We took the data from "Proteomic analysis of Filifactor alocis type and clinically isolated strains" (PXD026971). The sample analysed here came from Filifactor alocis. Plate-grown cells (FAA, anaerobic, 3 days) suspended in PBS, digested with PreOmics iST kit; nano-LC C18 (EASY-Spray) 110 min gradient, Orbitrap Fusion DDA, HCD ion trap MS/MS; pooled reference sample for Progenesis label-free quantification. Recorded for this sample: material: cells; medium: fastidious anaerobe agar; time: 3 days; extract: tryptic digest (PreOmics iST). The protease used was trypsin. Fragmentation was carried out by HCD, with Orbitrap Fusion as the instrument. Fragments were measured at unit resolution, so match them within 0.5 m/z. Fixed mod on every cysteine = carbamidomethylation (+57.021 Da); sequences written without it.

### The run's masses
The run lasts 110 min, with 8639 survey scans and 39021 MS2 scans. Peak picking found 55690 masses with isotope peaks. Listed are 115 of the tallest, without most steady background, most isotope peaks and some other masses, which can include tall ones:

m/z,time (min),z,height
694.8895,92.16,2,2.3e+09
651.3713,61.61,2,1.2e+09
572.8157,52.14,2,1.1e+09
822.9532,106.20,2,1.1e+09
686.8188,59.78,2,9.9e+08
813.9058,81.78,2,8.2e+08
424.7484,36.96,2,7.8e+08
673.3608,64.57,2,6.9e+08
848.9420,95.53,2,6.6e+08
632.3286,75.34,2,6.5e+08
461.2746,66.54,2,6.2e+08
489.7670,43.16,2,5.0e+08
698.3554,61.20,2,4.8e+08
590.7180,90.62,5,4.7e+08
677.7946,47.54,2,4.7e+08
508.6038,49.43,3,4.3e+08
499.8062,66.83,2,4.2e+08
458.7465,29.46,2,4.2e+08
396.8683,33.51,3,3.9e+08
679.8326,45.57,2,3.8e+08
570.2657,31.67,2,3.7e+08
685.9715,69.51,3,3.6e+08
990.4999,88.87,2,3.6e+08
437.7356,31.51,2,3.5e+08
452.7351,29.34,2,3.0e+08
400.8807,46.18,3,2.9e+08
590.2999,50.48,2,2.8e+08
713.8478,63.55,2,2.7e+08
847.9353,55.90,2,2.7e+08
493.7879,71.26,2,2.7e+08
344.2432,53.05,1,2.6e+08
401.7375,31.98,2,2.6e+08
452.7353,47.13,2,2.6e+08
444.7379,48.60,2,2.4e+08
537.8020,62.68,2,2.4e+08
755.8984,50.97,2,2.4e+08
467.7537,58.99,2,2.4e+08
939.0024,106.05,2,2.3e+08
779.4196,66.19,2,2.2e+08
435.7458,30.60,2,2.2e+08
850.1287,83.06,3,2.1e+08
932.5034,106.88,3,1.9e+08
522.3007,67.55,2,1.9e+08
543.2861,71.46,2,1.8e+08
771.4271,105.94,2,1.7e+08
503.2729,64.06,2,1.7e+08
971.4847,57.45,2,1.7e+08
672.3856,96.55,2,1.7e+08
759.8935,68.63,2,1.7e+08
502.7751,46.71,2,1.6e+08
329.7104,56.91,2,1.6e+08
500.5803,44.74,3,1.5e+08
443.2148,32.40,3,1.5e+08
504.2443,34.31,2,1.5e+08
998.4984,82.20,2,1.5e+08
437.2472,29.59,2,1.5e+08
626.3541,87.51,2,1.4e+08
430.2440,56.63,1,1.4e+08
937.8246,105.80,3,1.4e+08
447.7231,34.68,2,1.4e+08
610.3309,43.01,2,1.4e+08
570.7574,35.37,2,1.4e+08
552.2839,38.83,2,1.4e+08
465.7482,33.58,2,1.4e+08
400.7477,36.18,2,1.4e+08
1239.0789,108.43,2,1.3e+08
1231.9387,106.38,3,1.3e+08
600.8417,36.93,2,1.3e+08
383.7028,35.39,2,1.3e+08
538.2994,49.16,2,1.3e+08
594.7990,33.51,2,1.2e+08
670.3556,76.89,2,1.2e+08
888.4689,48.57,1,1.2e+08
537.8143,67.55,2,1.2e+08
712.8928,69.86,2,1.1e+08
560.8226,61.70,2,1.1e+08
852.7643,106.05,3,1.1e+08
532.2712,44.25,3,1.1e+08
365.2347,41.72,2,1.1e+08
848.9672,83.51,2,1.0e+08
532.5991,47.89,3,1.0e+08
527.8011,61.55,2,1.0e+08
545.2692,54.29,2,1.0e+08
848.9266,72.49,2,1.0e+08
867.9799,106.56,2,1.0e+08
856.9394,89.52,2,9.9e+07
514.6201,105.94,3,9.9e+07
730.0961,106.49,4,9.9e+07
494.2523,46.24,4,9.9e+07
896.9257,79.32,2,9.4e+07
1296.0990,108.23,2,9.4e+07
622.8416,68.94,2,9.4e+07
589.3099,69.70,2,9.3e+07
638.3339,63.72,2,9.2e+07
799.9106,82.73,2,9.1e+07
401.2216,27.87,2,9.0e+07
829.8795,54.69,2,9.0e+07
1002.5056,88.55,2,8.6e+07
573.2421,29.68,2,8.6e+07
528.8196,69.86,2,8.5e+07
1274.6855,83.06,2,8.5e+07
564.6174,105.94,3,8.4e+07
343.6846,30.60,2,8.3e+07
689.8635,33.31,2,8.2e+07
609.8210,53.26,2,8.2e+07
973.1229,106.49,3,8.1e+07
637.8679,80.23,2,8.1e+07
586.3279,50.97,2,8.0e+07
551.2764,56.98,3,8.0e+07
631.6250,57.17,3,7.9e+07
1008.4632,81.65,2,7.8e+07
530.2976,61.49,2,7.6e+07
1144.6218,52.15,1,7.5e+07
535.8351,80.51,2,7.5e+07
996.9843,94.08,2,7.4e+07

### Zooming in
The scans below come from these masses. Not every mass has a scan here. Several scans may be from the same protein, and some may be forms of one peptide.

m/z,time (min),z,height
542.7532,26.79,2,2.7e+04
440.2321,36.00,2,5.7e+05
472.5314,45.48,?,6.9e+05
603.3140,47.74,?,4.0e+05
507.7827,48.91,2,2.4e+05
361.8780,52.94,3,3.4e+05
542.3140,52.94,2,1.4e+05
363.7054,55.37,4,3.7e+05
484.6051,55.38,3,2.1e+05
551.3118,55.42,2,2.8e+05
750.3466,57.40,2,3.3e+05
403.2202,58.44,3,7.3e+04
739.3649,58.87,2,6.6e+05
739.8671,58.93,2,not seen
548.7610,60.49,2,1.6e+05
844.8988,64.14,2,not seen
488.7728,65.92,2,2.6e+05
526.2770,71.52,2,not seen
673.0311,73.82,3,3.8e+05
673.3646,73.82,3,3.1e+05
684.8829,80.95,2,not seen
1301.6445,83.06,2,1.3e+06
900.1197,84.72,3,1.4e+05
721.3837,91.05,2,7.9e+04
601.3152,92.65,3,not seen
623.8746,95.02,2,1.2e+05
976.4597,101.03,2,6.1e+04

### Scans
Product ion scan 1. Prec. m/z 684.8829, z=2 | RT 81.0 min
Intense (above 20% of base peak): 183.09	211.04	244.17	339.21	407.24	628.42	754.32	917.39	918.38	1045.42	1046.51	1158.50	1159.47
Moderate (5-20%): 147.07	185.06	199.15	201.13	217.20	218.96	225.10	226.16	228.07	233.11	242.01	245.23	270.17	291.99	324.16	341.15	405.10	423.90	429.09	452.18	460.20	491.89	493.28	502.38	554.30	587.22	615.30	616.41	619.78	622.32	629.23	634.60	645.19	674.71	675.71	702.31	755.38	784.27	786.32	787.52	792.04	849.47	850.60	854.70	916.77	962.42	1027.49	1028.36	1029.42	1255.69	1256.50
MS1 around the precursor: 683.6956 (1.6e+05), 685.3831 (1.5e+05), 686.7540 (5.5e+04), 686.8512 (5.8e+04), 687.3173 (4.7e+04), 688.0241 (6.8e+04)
Peak annotations:
147.07: y1
244.17: y2
407.24: y3
554.30: y4
754.32: y6
917.39: y7
1045.42: y8
1158.50: y9
1255.69: y10
628.42: y10^2+
211.04: b2
324.16: b3
452.18: b4
615.30: b5
702.31: b6
962.42: b8
226.16: y2-H2O
1027.49: y8-H2O
1028.36: y8-NH3
183.09: a2
587.22: a5
675.71: parent-H2O^2+
755.38: y6 13C
918.38: y7 13C
1029.42: y8-NH3 13C
1046.51: y8 13C
1159.47: y9 13C
1256.50: y10 13C
Suggested sequence: IPIQYSIFYPK
How sure: firm

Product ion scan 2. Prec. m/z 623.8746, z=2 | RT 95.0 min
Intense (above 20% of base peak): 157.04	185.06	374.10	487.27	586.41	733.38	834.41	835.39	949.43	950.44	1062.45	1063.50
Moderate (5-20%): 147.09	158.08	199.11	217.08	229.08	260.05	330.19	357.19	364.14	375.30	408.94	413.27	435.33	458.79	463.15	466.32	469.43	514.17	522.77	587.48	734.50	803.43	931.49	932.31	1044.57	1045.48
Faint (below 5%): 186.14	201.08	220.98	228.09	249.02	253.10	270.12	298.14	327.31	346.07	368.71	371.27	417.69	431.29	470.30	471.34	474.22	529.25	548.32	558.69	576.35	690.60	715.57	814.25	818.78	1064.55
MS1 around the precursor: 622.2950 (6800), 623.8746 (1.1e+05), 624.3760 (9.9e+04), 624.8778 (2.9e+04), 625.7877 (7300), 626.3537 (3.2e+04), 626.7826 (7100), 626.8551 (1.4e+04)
Peak annotations:
147.09: y1
260.05: y2
374.10: y3
487.27: y4
586.41: y5
733.38: y6
834.41: y7
417.69: y7^2+
949.43: y8
1062.45: y9
185.06: b2
298.14: b3
413.27: b4
514.17: b5
357.19: y3-NH3
931.49: y8-H2O
1044.57: y9-H2O
522.77: y9-H2O^2+
157.04: a2
270.12: a3
734.50: y6 13C
835.39: y7 13C
932.31: y8-H2O 13C
950.44: y8 13C
1063.50: y9 13C
Suggested sequence: ALLDTFVLNLK
How sure: firm

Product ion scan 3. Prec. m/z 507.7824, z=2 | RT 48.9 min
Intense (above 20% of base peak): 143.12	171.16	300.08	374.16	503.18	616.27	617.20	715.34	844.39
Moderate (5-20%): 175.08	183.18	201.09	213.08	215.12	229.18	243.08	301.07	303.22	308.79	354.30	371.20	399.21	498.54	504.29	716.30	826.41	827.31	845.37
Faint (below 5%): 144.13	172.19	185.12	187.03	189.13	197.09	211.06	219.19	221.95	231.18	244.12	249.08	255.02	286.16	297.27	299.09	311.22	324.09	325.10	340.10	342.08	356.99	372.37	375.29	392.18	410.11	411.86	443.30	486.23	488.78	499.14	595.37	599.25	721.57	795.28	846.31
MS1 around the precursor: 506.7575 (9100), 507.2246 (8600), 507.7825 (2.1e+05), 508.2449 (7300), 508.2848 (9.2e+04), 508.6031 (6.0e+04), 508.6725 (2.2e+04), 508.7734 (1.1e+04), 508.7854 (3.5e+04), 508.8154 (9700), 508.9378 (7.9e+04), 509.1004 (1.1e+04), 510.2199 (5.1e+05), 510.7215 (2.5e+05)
Peak annotations:
175.08: y1
303.22: y2
374.16: y3
503.18: y4
616.27: y5
715.34: y6
844.39: y7
171.16: b2
300.08: b3
399.21: b4
286.16: y2-NH3
486.23: y4-NH3
599.25: y5-NH3
826.41: y7-H2O
143.12: a2
371.20: a4
498.54: parent-H2O^2+
375.29: y3 13C
504.29: y4 13C
617.20: y5 13C
716.30: y6 13C
845.37: y7 13C
Suggested sequence: GLEVIEAQR
How sure: firm

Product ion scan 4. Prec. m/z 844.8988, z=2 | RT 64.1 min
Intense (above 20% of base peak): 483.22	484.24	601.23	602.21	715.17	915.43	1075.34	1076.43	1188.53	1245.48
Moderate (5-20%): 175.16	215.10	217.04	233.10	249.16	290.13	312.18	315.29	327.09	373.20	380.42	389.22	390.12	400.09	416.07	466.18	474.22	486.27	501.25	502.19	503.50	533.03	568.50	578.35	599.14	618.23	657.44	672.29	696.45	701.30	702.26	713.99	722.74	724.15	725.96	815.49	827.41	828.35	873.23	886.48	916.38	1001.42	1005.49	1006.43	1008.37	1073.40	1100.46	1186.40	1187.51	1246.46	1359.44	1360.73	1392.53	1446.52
Peak annotations:
175.16: y1
290.13: y2
389.22: y3
601.23: y5
715.17: y6
828.35: y7
915.43: y8
1075.34: y9
1188.53: y10
1245.48: y11
1359.44: y12
1446.52: y13
501.25: b5
486.27: y4-H2O
312.18: b3-H2O
483.22: b5-H2O
215.10: a2
416.07: a4
602.21: y5 13C
916.38: y8 13C
1076.43: y9 13C
1246.46: y11 13C
Suggested sequence: ELSNGICSLNPDVDR
How sure: firm

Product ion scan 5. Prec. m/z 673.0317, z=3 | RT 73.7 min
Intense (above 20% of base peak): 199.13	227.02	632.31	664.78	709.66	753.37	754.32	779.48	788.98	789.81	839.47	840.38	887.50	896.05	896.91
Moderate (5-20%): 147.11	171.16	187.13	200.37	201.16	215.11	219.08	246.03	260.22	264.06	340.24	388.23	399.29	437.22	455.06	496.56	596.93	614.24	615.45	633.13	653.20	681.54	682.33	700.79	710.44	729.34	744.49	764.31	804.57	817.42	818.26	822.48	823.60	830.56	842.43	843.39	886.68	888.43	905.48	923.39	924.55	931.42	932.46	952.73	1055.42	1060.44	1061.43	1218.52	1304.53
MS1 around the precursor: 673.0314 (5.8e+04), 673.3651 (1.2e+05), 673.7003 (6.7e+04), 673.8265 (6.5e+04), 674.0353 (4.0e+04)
Peak annotations:
147.11: y1
260.22: y2
388.23: y3
822.48: y7
923.39: y8
1060.44: y9
1304.53: y11
653.20: y11^2+
681.54: y12^2+
709.66: y13^2+
753.37: y14^2+
788.98: y15^2+
839.47: y16^2+
896.05: y17^2+
952.73: y18^2+
227.02: b2
340.24: b3
905.48: y8-H2O
700.79: y13-H2O^2+
744.49: y14-H2O^2+
830.56: y16-H2O^2+
199.13: a2
823.60: y7 13C
924.55: y8 13C
1061.43: y9 13C
Suggested sequence: ILLTASGGPFHTFTGEQLK
How sure: firm

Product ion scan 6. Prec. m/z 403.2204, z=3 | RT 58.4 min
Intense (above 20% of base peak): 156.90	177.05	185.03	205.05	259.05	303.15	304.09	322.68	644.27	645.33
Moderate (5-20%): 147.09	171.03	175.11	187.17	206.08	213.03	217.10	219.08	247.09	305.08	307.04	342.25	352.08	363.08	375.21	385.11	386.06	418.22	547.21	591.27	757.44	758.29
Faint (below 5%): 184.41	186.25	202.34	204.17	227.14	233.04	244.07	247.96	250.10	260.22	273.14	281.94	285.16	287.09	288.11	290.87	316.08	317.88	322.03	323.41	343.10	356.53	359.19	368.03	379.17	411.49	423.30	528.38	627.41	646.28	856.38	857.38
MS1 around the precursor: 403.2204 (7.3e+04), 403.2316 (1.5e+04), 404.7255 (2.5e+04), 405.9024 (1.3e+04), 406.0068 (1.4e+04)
Peak annotations:
175.11: y1
303.15: y2
418.22: y3
547.21: y4
644.27: y5
322.68: y5^2+
757.44: y6
379.17: y6^2+
856.38: y7
205.05: b2
352.08: b3
285.16: y2-H2O
177.05: a2
645.33: y5 13C
758.29: y6 13C
Suggested sequence: FGFVIPEDKR
How sure: firm

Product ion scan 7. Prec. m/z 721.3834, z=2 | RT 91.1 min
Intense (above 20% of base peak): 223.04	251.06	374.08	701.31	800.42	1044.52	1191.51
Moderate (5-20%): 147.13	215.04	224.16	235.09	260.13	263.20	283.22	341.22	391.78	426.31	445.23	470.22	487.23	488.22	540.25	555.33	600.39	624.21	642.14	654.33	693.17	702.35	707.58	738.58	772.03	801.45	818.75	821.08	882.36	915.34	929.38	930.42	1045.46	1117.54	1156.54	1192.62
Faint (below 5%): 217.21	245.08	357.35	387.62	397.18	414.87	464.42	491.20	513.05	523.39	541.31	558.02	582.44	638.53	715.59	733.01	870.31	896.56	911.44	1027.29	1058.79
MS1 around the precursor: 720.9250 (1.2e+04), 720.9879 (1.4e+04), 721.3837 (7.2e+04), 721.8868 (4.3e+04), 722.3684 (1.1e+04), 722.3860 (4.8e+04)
Peak annotations:
147.13: y1
260.13: y2
374.08: y3
487.23: y4
600.39: y5
701.31: y6
800.42: y7
929.38: y8
1044.52: y9
1191.51: y10
251.06: b2
513.05: b4
642.14: b5
470.22: y4-NH3
582.44: y5-H2O
911.44: y8-H2O
624.21: b5-H2O
223.04: a2
488.22: y4 13C
702.35: y6 13C
801.45: y7 13C
930.42: y8 13C
1045.46: y9 13C
1192.62: y10 13C
Suggested sequence: SYFDEVTLLNIK
How sure: firm

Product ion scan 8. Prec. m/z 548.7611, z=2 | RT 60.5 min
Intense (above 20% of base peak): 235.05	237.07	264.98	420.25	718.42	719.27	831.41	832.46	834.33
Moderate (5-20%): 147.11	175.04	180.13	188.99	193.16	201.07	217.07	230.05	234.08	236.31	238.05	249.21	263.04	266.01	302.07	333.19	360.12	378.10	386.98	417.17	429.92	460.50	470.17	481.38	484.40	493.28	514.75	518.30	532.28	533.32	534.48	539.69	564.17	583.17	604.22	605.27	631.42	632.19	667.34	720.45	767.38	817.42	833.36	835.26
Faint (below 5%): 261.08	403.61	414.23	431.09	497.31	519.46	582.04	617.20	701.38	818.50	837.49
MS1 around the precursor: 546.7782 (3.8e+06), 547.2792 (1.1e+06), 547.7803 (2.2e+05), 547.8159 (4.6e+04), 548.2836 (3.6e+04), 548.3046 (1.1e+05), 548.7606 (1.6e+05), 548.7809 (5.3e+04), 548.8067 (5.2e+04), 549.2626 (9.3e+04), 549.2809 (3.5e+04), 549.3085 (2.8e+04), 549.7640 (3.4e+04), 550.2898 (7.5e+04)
Peak annotations:
147.11: y1
234.08: y2
333.19: y3
420.25: y4
533.32: y5
604.22: y6
719.27: y7
834.33: y8
263.04: b2
378.10: b3
493.28: b4
564.17: b5
217.07: y2-NH3
701.38: y7-H2O
817.42: y8-NH3
235.05: a2
534.48: y5 13C
720.45: y7 13C
835.26: y8 13C
Suggested sequence: DFDDAISVSK
How sure: firm

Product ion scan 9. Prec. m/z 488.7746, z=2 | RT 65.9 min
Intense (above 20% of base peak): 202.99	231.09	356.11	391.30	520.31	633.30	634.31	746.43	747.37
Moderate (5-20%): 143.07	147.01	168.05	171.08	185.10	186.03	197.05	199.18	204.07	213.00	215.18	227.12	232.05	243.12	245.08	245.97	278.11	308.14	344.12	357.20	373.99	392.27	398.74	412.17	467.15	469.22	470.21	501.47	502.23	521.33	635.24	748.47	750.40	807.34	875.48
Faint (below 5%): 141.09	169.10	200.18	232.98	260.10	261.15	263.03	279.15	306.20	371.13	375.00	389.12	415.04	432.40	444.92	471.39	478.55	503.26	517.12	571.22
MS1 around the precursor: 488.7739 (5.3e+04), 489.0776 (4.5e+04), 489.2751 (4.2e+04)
Peak annotations:
147.01: y1
278.11: y2
391.30: y3
520.31: y4
633.30: y5
746.43: y6
875.48: y7
231.09: b2
344.12: b3
260.10: y2-H2O
502.23: y4-H2O
213.00: b2-H2O
202.99: a2
392.27: y3 13C
521.33: y4 13C
Suggested sequence: TEIIELMK
How sure: firm

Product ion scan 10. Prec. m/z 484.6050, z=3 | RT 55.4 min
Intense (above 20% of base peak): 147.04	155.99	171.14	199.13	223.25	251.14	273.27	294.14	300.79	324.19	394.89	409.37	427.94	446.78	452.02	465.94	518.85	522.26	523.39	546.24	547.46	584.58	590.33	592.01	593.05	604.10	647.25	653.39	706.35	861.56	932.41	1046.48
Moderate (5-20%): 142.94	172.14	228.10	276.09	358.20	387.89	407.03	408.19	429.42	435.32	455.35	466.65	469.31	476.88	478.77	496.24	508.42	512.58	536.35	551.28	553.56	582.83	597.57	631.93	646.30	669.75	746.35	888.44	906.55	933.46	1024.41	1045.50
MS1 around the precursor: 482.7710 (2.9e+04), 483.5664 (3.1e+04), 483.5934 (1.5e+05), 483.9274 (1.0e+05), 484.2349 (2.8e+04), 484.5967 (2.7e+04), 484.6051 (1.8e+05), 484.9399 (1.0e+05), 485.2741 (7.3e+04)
Peak annotations:
147.04: y1
546.24: y4
647.25: y5
324.19: y5^2+
746.35: y6
932.41: y8
466.65: y8^2+
1045.50: y9
592.01: y10^2+
394.89: y10^3+
427.94: y11^3+
669.75: y12^2+
171.14: b2
706.35: b7
906.55: b9
522.26: b10^2+
604.10: b11^2+
653.39: b12^2+
228.10: y2-H2O
888.44: b9-H2O
478.77: parent-H2O^3+
933.46: y8 13C
Suggested sequence: LGVHIADVTHYVK
How sure: firm

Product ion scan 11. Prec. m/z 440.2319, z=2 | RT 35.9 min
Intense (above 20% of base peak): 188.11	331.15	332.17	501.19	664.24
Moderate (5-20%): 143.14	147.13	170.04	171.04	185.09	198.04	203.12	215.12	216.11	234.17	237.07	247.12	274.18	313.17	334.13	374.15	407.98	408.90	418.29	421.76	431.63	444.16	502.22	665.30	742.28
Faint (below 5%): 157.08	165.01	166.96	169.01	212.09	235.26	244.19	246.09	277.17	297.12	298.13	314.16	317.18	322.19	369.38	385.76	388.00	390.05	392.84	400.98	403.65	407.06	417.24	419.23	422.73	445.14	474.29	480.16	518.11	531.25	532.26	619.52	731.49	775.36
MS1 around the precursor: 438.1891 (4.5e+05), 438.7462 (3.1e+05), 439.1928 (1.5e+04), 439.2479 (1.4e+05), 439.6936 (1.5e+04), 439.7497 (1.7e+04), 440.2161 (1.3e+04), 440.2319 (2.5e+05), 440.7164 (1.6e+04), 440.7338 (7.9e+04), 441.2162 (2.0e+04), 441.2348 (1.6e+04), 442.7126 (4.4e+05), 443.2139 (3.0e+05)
Peak annotations:
147.13: y1
234.17: y2
331.15: y3
501.19: y5
664.24: y6
216.11: b2
313.17: y3-H2O
198.04: b2-H2O
531.25: b5-H2O
532.26: b5-NH3
188.11: a2
502.22: y5 13C
665.30: y6 13C
Suggested sequence: NTYGIPSK
How sure: firm

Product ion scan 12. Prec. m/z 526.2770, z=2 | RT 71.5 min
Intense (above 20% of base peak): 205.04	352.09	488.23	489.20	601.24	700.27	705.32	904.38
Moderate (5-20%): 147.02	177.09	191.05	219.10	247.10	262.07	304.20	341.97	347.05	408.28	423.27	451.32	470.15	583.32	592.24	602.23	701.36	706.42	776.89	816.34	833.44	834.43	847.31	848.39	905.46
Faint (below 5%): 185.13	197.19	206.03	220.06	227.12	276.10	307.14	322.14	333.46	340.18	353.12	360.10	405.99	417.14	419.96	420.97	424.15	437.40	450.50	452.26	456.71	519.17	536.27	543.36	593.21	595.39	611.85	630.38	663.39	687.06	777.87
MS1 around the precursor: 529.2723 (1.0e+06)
Compared with scan 6, the neutral mass is about 156.10 Da lighter. Shared peaks include that scan's b2 and b3. Shifted by that mass: that scan's y2 to 147.02 (y1 here), y3 to 262.07 (y2 here), y5 to 488.23 (y4 here), y6 to 601.24 (y5 here), y7 to 700.27 (y6 here).
Peak annotations:
147.02: y1
262.07: y2
488.23: y4
601.24: y5
700.27: y6
847.31: y7
904.38: y8
205.04: b2
352.09: b3
470.15: y4-H2O
583.32: y5-H2O
177.09: a2
536.27: a5
353.12: b3 13C
489.20: y4 13C
602.23: y5 13C
701.36: y6 13C
848.39: y7 13C
Suggested sequence: FGFVIPEDK
How sure: firm

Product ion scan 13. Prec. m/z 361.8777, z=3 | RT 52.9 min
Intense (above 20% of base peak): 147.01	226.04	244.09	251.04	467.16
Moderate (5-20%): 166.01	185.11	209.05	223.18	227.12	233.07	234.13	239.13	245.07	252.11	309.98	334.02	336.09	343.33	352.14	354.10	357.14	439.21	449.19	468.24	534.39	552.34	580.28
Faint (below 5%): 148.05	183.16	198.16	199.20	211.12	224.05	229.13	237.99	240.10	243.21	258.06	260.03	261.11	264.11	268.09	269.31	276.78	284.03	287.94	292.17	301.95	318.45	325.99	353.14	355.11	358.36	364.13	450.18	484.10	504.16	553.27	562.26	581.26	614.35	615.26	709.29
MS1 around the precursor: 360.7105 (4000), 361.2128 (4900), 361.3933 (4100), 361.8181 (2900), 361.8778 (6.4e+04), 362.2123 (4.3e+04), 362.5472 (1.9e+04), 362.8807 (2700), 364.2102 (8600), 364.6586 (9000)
Peak annotations:
147.01: y1
244.09: y2
357.14: y3
504.16: y4
251.04: b2
352.14: b3
467.16: b4
234.13: b4^2+
580.28: b5
364.13: b6^2+
233.07: b2-H2O
449.19: b4-H2O
223.18: a2
450.18: b4-H2O 13C
468.24: b4 13C
581.26: b5 13C
Suggested sequence: IHTDIFIPK
How sure: firm

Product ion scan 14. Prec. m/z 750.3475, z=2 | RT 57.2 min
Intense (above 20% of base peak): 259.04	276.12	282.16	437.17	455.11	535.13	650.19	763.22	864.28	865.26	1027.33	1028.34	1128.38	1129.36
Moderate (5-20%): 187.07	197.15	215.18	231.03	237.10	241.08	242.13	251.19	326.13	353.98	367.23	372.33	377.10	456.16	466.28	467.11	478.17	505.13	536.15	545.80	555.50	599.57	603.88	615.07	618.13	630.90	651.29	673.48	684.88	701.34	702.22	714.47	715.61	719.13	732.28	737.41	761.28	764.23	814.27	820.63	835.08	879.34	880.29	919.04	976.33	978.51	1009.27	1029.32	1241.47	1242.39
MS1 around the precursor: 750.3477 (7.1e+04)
Peak annotations:
276.12: y2
478.17: y4
535.13: y5
650.19: y6
763.22: y7
864.28: y8
1027.33: y9
1128.38: y10
1241.47: y11
259.04: b2
1009.27: y9-H2O
505.13: y9-H2O^2+
241.08: b2-H2O
353.98: b3-H2O
455.11: b4-H2O
618.13: b5-H2O
719.13: b6-H2O
231.03: a2
456.16: b4-H2O 13C
536.15: y5 13C
651.29: y6 13C
764.23: y7 13C
865.26: y8 13C
1028.34: y9 13C
1129.36: y10 13C
Suggested sequence: EELTYTIDGSDTR
How sure: firm

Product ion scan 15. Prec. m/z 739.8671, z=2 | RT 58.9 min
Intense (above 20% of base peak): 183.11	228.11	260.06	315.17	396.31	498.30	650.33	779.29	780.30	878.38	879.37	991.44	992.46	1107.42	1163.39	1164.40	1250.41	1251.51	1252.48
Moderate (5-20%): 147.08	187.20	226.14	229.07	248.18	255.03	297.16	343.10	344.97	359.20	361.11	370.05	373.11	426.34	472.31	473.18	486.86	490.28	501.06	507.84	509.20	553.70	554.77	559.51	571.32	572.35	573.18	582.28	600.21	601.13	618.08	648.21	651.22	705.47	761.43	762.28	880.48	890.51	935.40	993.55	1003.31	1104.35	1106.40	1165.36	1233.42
Peak annotations:
147.08: y1
248.18: y2
361.11: y3
490.28: y4
650.33: y5
779.29: y6
878.38: y7
991.44: y8
1106.40: y9
553.70: y9^2+
1163.39: y10
1250.41: y11
228.11: b3
315.17: b4
600.21: b7
297.16: b4-H2O
582.28: y10^2+ or b7-H2O
651.22: y5 13C
780.30: y6 13C
879.37: y7 13C
992.46: y8 13C
1164.40: y10 13C
1251.51: y11 13C
Suggested sequence: GAVSGDLVECEITK with an M+1 precursor
How sure: firm

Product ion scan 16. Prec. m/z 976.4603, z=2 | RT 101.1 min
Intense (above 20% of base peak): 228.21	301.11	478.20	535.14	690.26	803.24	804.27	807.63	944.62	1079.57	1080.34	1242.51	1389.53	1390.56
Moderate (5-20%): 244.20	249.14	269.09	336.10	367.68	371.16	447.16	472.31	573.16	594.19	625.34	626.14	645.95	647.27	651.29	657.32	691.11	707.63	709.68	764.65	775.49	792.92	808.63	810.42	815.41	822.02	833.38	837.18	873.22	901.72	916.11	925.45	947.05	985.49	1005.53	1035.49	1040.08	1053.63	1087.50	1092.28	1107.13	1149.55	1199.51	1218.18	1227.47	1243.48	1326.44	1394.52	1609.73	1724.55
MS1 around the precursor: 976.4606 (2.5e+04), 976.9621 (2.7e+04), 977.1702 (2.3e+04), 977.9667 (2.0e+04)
Peak annotations:
478.20: y4
690.26: y6
803.24: y7
1079.57: y9
1242.51: y10
1389.53: y11
1609.73: y13
1724.55: y14
228.21: b2
873.22: b7
1149.55: b9
535.14: a5
691.11: y6 13C
1243.48: y10 13C
1390.56: y11 13C
Suggested sequence: VQDGYFYFEIPDSMLK
How sure: firm

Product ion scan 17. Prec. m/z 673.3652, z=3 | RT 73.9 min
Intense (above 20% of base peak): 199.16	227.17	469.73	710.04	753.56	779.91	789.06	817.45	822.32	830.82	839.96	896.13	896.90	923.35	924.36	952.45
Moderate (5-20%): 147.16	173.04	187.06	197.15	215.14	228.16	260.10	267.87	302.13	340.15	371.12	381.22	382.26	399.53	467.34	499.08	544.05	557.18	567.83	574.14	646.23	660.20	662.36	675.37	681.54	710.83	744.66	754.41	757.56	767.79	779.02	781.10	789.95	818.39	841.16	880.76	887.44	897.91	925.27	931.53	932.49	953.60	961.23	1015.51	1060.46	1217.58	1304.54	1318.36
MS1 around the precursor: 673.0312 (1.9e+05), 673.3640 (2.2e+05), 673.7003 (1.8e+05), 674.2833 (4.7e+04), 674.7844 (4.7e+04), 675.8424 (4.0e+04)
Peak annotations:
147.16: y1
260.10: y2
574.14: y5
675.37: y6
822.32: y7
923.35: y8
1060.46: y9
1304.54: y11
681.54: y12^2+
710.04: y13^2+
753.56: y14^2+
789.06: y15^2+
896.13: y17^2+
952.45: y18^2+
227.17: b2
340.15: b3
371.12: y3-NH3
557.18: y5-NH3
199.16: a2
Suggested sequence: ILLTASGGPFHTFTGEQLK with an M+1 precursor
How sure: firm

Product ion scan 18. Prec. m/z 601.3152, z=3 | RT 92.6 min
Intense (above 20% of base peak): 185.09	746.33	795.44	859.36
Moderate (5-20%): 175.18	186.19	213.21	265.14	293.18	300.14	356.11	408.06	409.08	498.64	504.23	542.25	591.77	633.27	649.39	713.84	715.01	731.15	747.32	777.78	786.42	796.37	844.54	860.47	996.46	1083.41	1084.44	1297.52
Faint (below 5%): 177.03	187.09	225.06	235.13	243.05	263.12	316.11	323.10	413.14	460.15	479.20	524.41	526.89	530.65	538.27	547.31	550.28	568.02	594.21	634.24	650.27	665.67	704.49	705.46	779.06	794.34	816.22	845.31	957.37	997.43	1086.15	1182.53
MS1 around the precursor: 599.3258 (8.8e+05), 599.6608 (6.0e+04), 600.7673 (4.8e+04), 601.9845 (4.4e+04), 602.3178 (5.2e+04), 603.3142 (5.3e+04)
Peak annotations:
175.18: y1
504.23: y4
633.27: y5
746.33: y6
859.36: y7
996.46: y8
498.64: y8^2+
1083.41: y9
542.25: y9^2+
1182.53: y10
591.77: y10^2+
1297.52: y11
649.39: y11^2+
713.84: y12^2+
795.44: y13^2+
213.21: b2
185.09: a2
634.24: y5 13C
747.32: y6 13C
860.47: y7 13C
997.43: y8 13C
1084.44: y9 13C
Suggested sequence: LVYEDVSHLLETIDR
How sure: firm

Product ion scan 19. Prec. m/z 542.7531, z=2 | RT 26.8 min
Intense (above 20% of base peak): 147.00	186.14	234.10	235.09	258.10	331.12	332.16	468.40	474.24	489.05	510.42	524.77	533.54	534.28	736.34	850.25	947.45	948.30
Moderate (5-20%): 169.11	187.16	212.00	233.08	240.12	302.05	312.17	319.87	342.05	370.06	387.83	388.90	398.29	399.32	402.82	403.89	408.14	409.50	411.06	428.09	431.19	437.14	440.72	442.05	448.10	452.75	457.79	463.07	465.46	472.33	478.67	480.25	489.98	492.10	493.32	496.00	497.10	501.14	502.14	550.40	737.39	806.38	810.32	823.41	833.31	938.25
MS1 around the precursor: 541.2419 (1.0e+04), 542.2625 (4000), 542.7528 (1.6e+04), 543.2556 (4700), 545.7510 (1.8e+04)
Peak annotations:
147.00: y1
463.07: y4
736.34: y6
850.25: y7
947.45: y8
474.24: y8^2+
235.09: b2
810.32: b7
258.10: y2-NH3
833.31: y7-NH3
331.12: b3-H2O
533.54: parent-H2O^2+
737.39: y6 13C
948.30: y8 13C
Suggested sequence: HPNWSMGQK
How sure: firm

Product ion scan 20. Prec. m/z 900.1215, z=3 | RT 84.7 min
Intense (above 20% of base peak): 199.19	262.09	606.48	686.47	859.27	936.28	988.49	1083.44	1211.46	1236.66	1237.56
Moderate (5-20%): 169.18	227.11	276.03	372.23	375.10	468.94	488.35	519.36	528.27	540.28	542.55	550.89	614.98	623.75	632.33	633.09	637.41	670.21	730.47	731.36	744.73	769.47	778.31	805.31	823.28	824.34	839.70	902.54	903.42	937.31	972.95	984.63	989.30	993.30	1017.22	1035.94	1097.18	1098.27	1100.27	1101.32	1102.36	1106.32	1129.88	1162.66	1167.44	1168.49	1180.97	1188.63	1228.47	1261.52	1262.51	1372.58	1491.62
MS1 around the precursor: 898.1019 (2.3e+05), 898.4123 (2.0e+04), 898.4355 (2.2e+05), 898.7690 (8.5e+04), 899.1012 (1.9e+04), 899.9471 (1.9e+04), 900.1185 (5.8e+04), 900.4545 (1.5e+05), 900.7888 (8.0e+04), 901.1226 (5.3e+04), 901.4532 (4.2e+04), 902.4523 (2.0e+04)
Peak annotations:
262.09: y2
375.10: y3
488.35: y4
730.47: y6
859.27: y7
988.49: y8
1261.52: y10
972.95: y16^2+
1236.66: y21^2+
227.11: b2
1106.32: b19^2+
1372.58: y11-NH3
1097.18: b19-H2O^2+
199.19: a2
1162.66: b20^2+ or b11
989.30: y8 13C
1262.51: y10 13C
Suggested sequence: IIPVDSEHSAIFQCLEENQIIDK
How sure: firm

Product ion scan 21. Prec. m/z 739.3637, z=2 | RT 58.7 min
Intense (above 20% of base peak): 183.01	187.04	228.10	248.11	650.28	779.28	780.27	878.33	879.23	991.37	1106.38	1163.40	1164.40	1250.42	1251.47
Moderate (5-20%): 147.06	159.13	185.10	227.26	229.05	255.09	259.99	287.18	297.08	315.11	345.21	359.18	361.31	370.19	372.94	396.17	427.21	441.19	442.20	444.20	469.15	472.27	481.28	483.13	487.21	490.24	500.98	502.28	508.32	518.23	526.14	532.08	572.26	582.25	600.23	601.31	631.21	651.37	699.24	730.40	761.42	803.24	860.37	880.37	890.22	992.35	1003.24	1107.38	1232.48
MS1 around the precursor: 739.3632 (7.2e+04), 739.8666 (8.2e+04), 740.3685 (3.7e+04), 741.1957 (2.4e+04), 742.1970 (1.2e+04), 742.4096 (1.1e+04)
Peak annotations:
147.06: y1
248.11: y2
361.31: y3
490.24: y4
650.28: y5
779.28: y6
878.33: y7
991.37: y8
1106.38: y9
1163.40: y10
1250.42: y11
228.10: b3
315.11: b4
487.21: b6
600.23: b7
699.24: b8
472.27: y4-H2O
860.37: y7-H2O
1232.48: y11-H2O
297.08: b4-H2O
469.15: b6-H2O
287.18: a4
572.26: a7
582.25: b7-H2O or y10^2+
730.40: parent-H2O^2+
651.37: y5 13C
780.27: y6 13C
879.23: y7 13C
992.35: y8 13C
1107.38: y9 13C
1164.40: y10 13C
1251.47: y11 13C
Suggested sequence: GAVSGDLVECEITK
How sure: firm

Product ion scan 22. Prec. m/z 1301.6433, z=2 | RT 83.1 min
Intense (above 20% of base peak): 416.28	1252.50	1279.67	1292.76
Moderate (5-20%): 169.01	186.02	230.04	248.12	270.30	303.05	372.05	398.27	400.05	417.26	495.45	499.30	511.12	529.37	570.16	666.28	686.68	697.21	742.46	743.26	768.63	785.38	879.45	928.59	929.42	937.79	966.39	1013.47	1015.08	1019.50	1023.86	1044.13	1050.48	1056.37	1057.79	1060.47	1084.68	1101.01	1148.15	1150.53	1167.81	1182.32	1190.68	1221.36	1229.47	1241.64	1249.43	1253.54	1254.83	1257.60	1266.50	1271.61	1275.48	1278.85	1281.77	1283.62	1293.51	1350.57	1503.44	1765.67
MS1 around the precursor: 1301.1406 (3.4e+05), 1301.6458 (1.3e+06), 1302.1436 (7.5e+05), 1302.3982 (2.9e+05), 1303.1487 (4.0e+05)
Peak annotations: -
Suggested sequence: not identified

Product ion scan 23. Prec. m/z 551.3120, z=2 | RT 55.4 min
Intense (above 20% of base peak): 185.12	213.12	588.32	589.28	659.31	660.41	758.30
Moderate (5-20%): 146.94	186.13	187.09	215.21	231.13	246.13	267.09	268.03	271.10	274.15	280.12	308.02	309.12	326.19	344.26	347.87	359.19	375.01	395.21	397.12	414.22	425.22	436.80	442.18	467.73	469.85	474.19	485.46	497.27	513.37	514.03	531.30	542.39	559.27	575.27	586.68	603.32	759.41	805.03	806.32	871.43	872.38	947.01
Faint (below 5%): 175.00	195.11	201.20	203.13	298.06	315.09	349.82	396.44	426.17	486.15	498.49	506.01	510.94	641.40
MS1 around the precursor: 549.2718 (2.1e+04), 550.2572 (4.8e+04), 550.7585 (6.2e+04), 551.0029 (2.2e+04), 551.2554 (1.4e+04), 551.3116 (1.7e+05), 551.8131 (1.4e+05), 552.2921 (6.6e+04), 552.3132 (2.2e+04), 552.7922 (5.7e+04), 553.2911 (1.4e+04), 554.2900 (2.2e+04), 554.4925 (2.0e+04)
Peak annotations:
146.94: y1
246.13: y2
359.19: y3
474.19: y4
531.30: y5
588.32: y6
659.31: y7
758.30: y8
871.43: y9
231.13: b2
344.26: b3
514.03: b5
641.40: y7-H2O
213.12: b2-H2O
326.19: b3-H2O
425.22: b4-H2O
203.13: a2
426.17: b4-H2O 13C
589.28: y6 13C
660.41: y7 13C
759.41: y8 13C
Suggested sequence: ETLVAGGDLVK
How sure: firm

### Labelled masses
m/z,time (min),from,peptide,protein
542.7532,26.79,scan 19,HPNWSMGQK,dxr
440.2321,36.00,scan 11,NTYGIPSK,rnr
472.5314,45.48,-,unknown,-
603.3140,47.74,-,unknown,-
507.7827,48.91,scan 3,GLEVIEAQR,dxr
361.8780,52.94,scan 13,IHTDIFIPK,rnr
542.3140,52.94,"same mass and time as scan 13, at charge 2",IHTDIFIPK,rnr
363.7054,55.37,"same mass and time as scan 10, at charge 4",LGVHIADVTHYVK,rnr
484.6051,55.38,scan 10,LGVHIADVTHYVK,rnr
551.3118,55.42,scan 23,ETLVAGGDLVK,dxr
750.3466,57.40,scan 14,EELTYTIDGSDTR,rnr
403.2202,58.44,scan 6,FGFVIPEDKR,rnr
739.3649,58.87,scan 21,GAVSGDLVECEITK,rnr
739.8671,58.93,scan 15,GAVSGDLVECEITK with an M+1 precursor,rnr
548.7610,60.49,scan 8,DFDDAISVSK,rnr
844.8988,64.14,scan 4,ELSNGICSLNPDVDR,rnr
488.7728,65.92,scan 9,TEIIELMK,rnr
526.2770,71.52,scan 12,FGFVIPEDK,rnr
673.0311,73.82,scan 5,ILLTASGGPFHTFTGEQLK,dxr
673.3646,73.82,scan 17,ILLTASGGPFHTFTGEQLK with an M+1 precursor,dxr
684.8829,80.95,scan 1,IPIQYSIFYPK,dxr
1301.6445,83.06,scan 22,unknown,-
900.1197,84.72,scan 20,IIPVDSEHSAIFQCLEENQIIDK,dxr
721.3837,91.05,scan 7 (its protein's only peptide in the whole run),SYFDEVTLLNIK,"ABC transporter, ATP-binding protein (D6GQC0) (rests on one peptide)"
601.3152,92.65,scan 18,LVYEDVSHLLETIDR,rnr
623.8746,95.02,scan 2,ALLDTFVLNLK,Ribosomal processing cysteine protease Prp (D6GS75)
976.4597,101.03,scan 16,VQDGYFYFEIPDSMLK,Ribosomal processing cysteine protease Prp (D6GS75)

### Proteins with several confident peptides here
- Scans 1, 3, 5, 17, 19, 20 and 23: 6 peptides of 1-deoxy-D-xylulose 5-phosphate reductoisomerase (dxr, D6GQE8). These scans cover residues 124-134, 145-186, 196-204, 216-224 and 265-275 of its 383 residues.
- Scans 2 and 16: 2 peptides of Ribosomal processing cysteine protease Prp (HMPREF0389_00431, D6GS75). These scans cover residues 60-75 and 82-92 of its 110 residues.
- Scans 4, 6, 8, 9, 10, 11, 12, 13, 14, 15, 18 and 21: 11 peptides of Ribonuclease R (rnr, D6GTG6). These scans cover residues 6-13, 58-65, 147-165, 170-183, 250-272, 280-292, 321-335 and 366-380 of its 708 residues.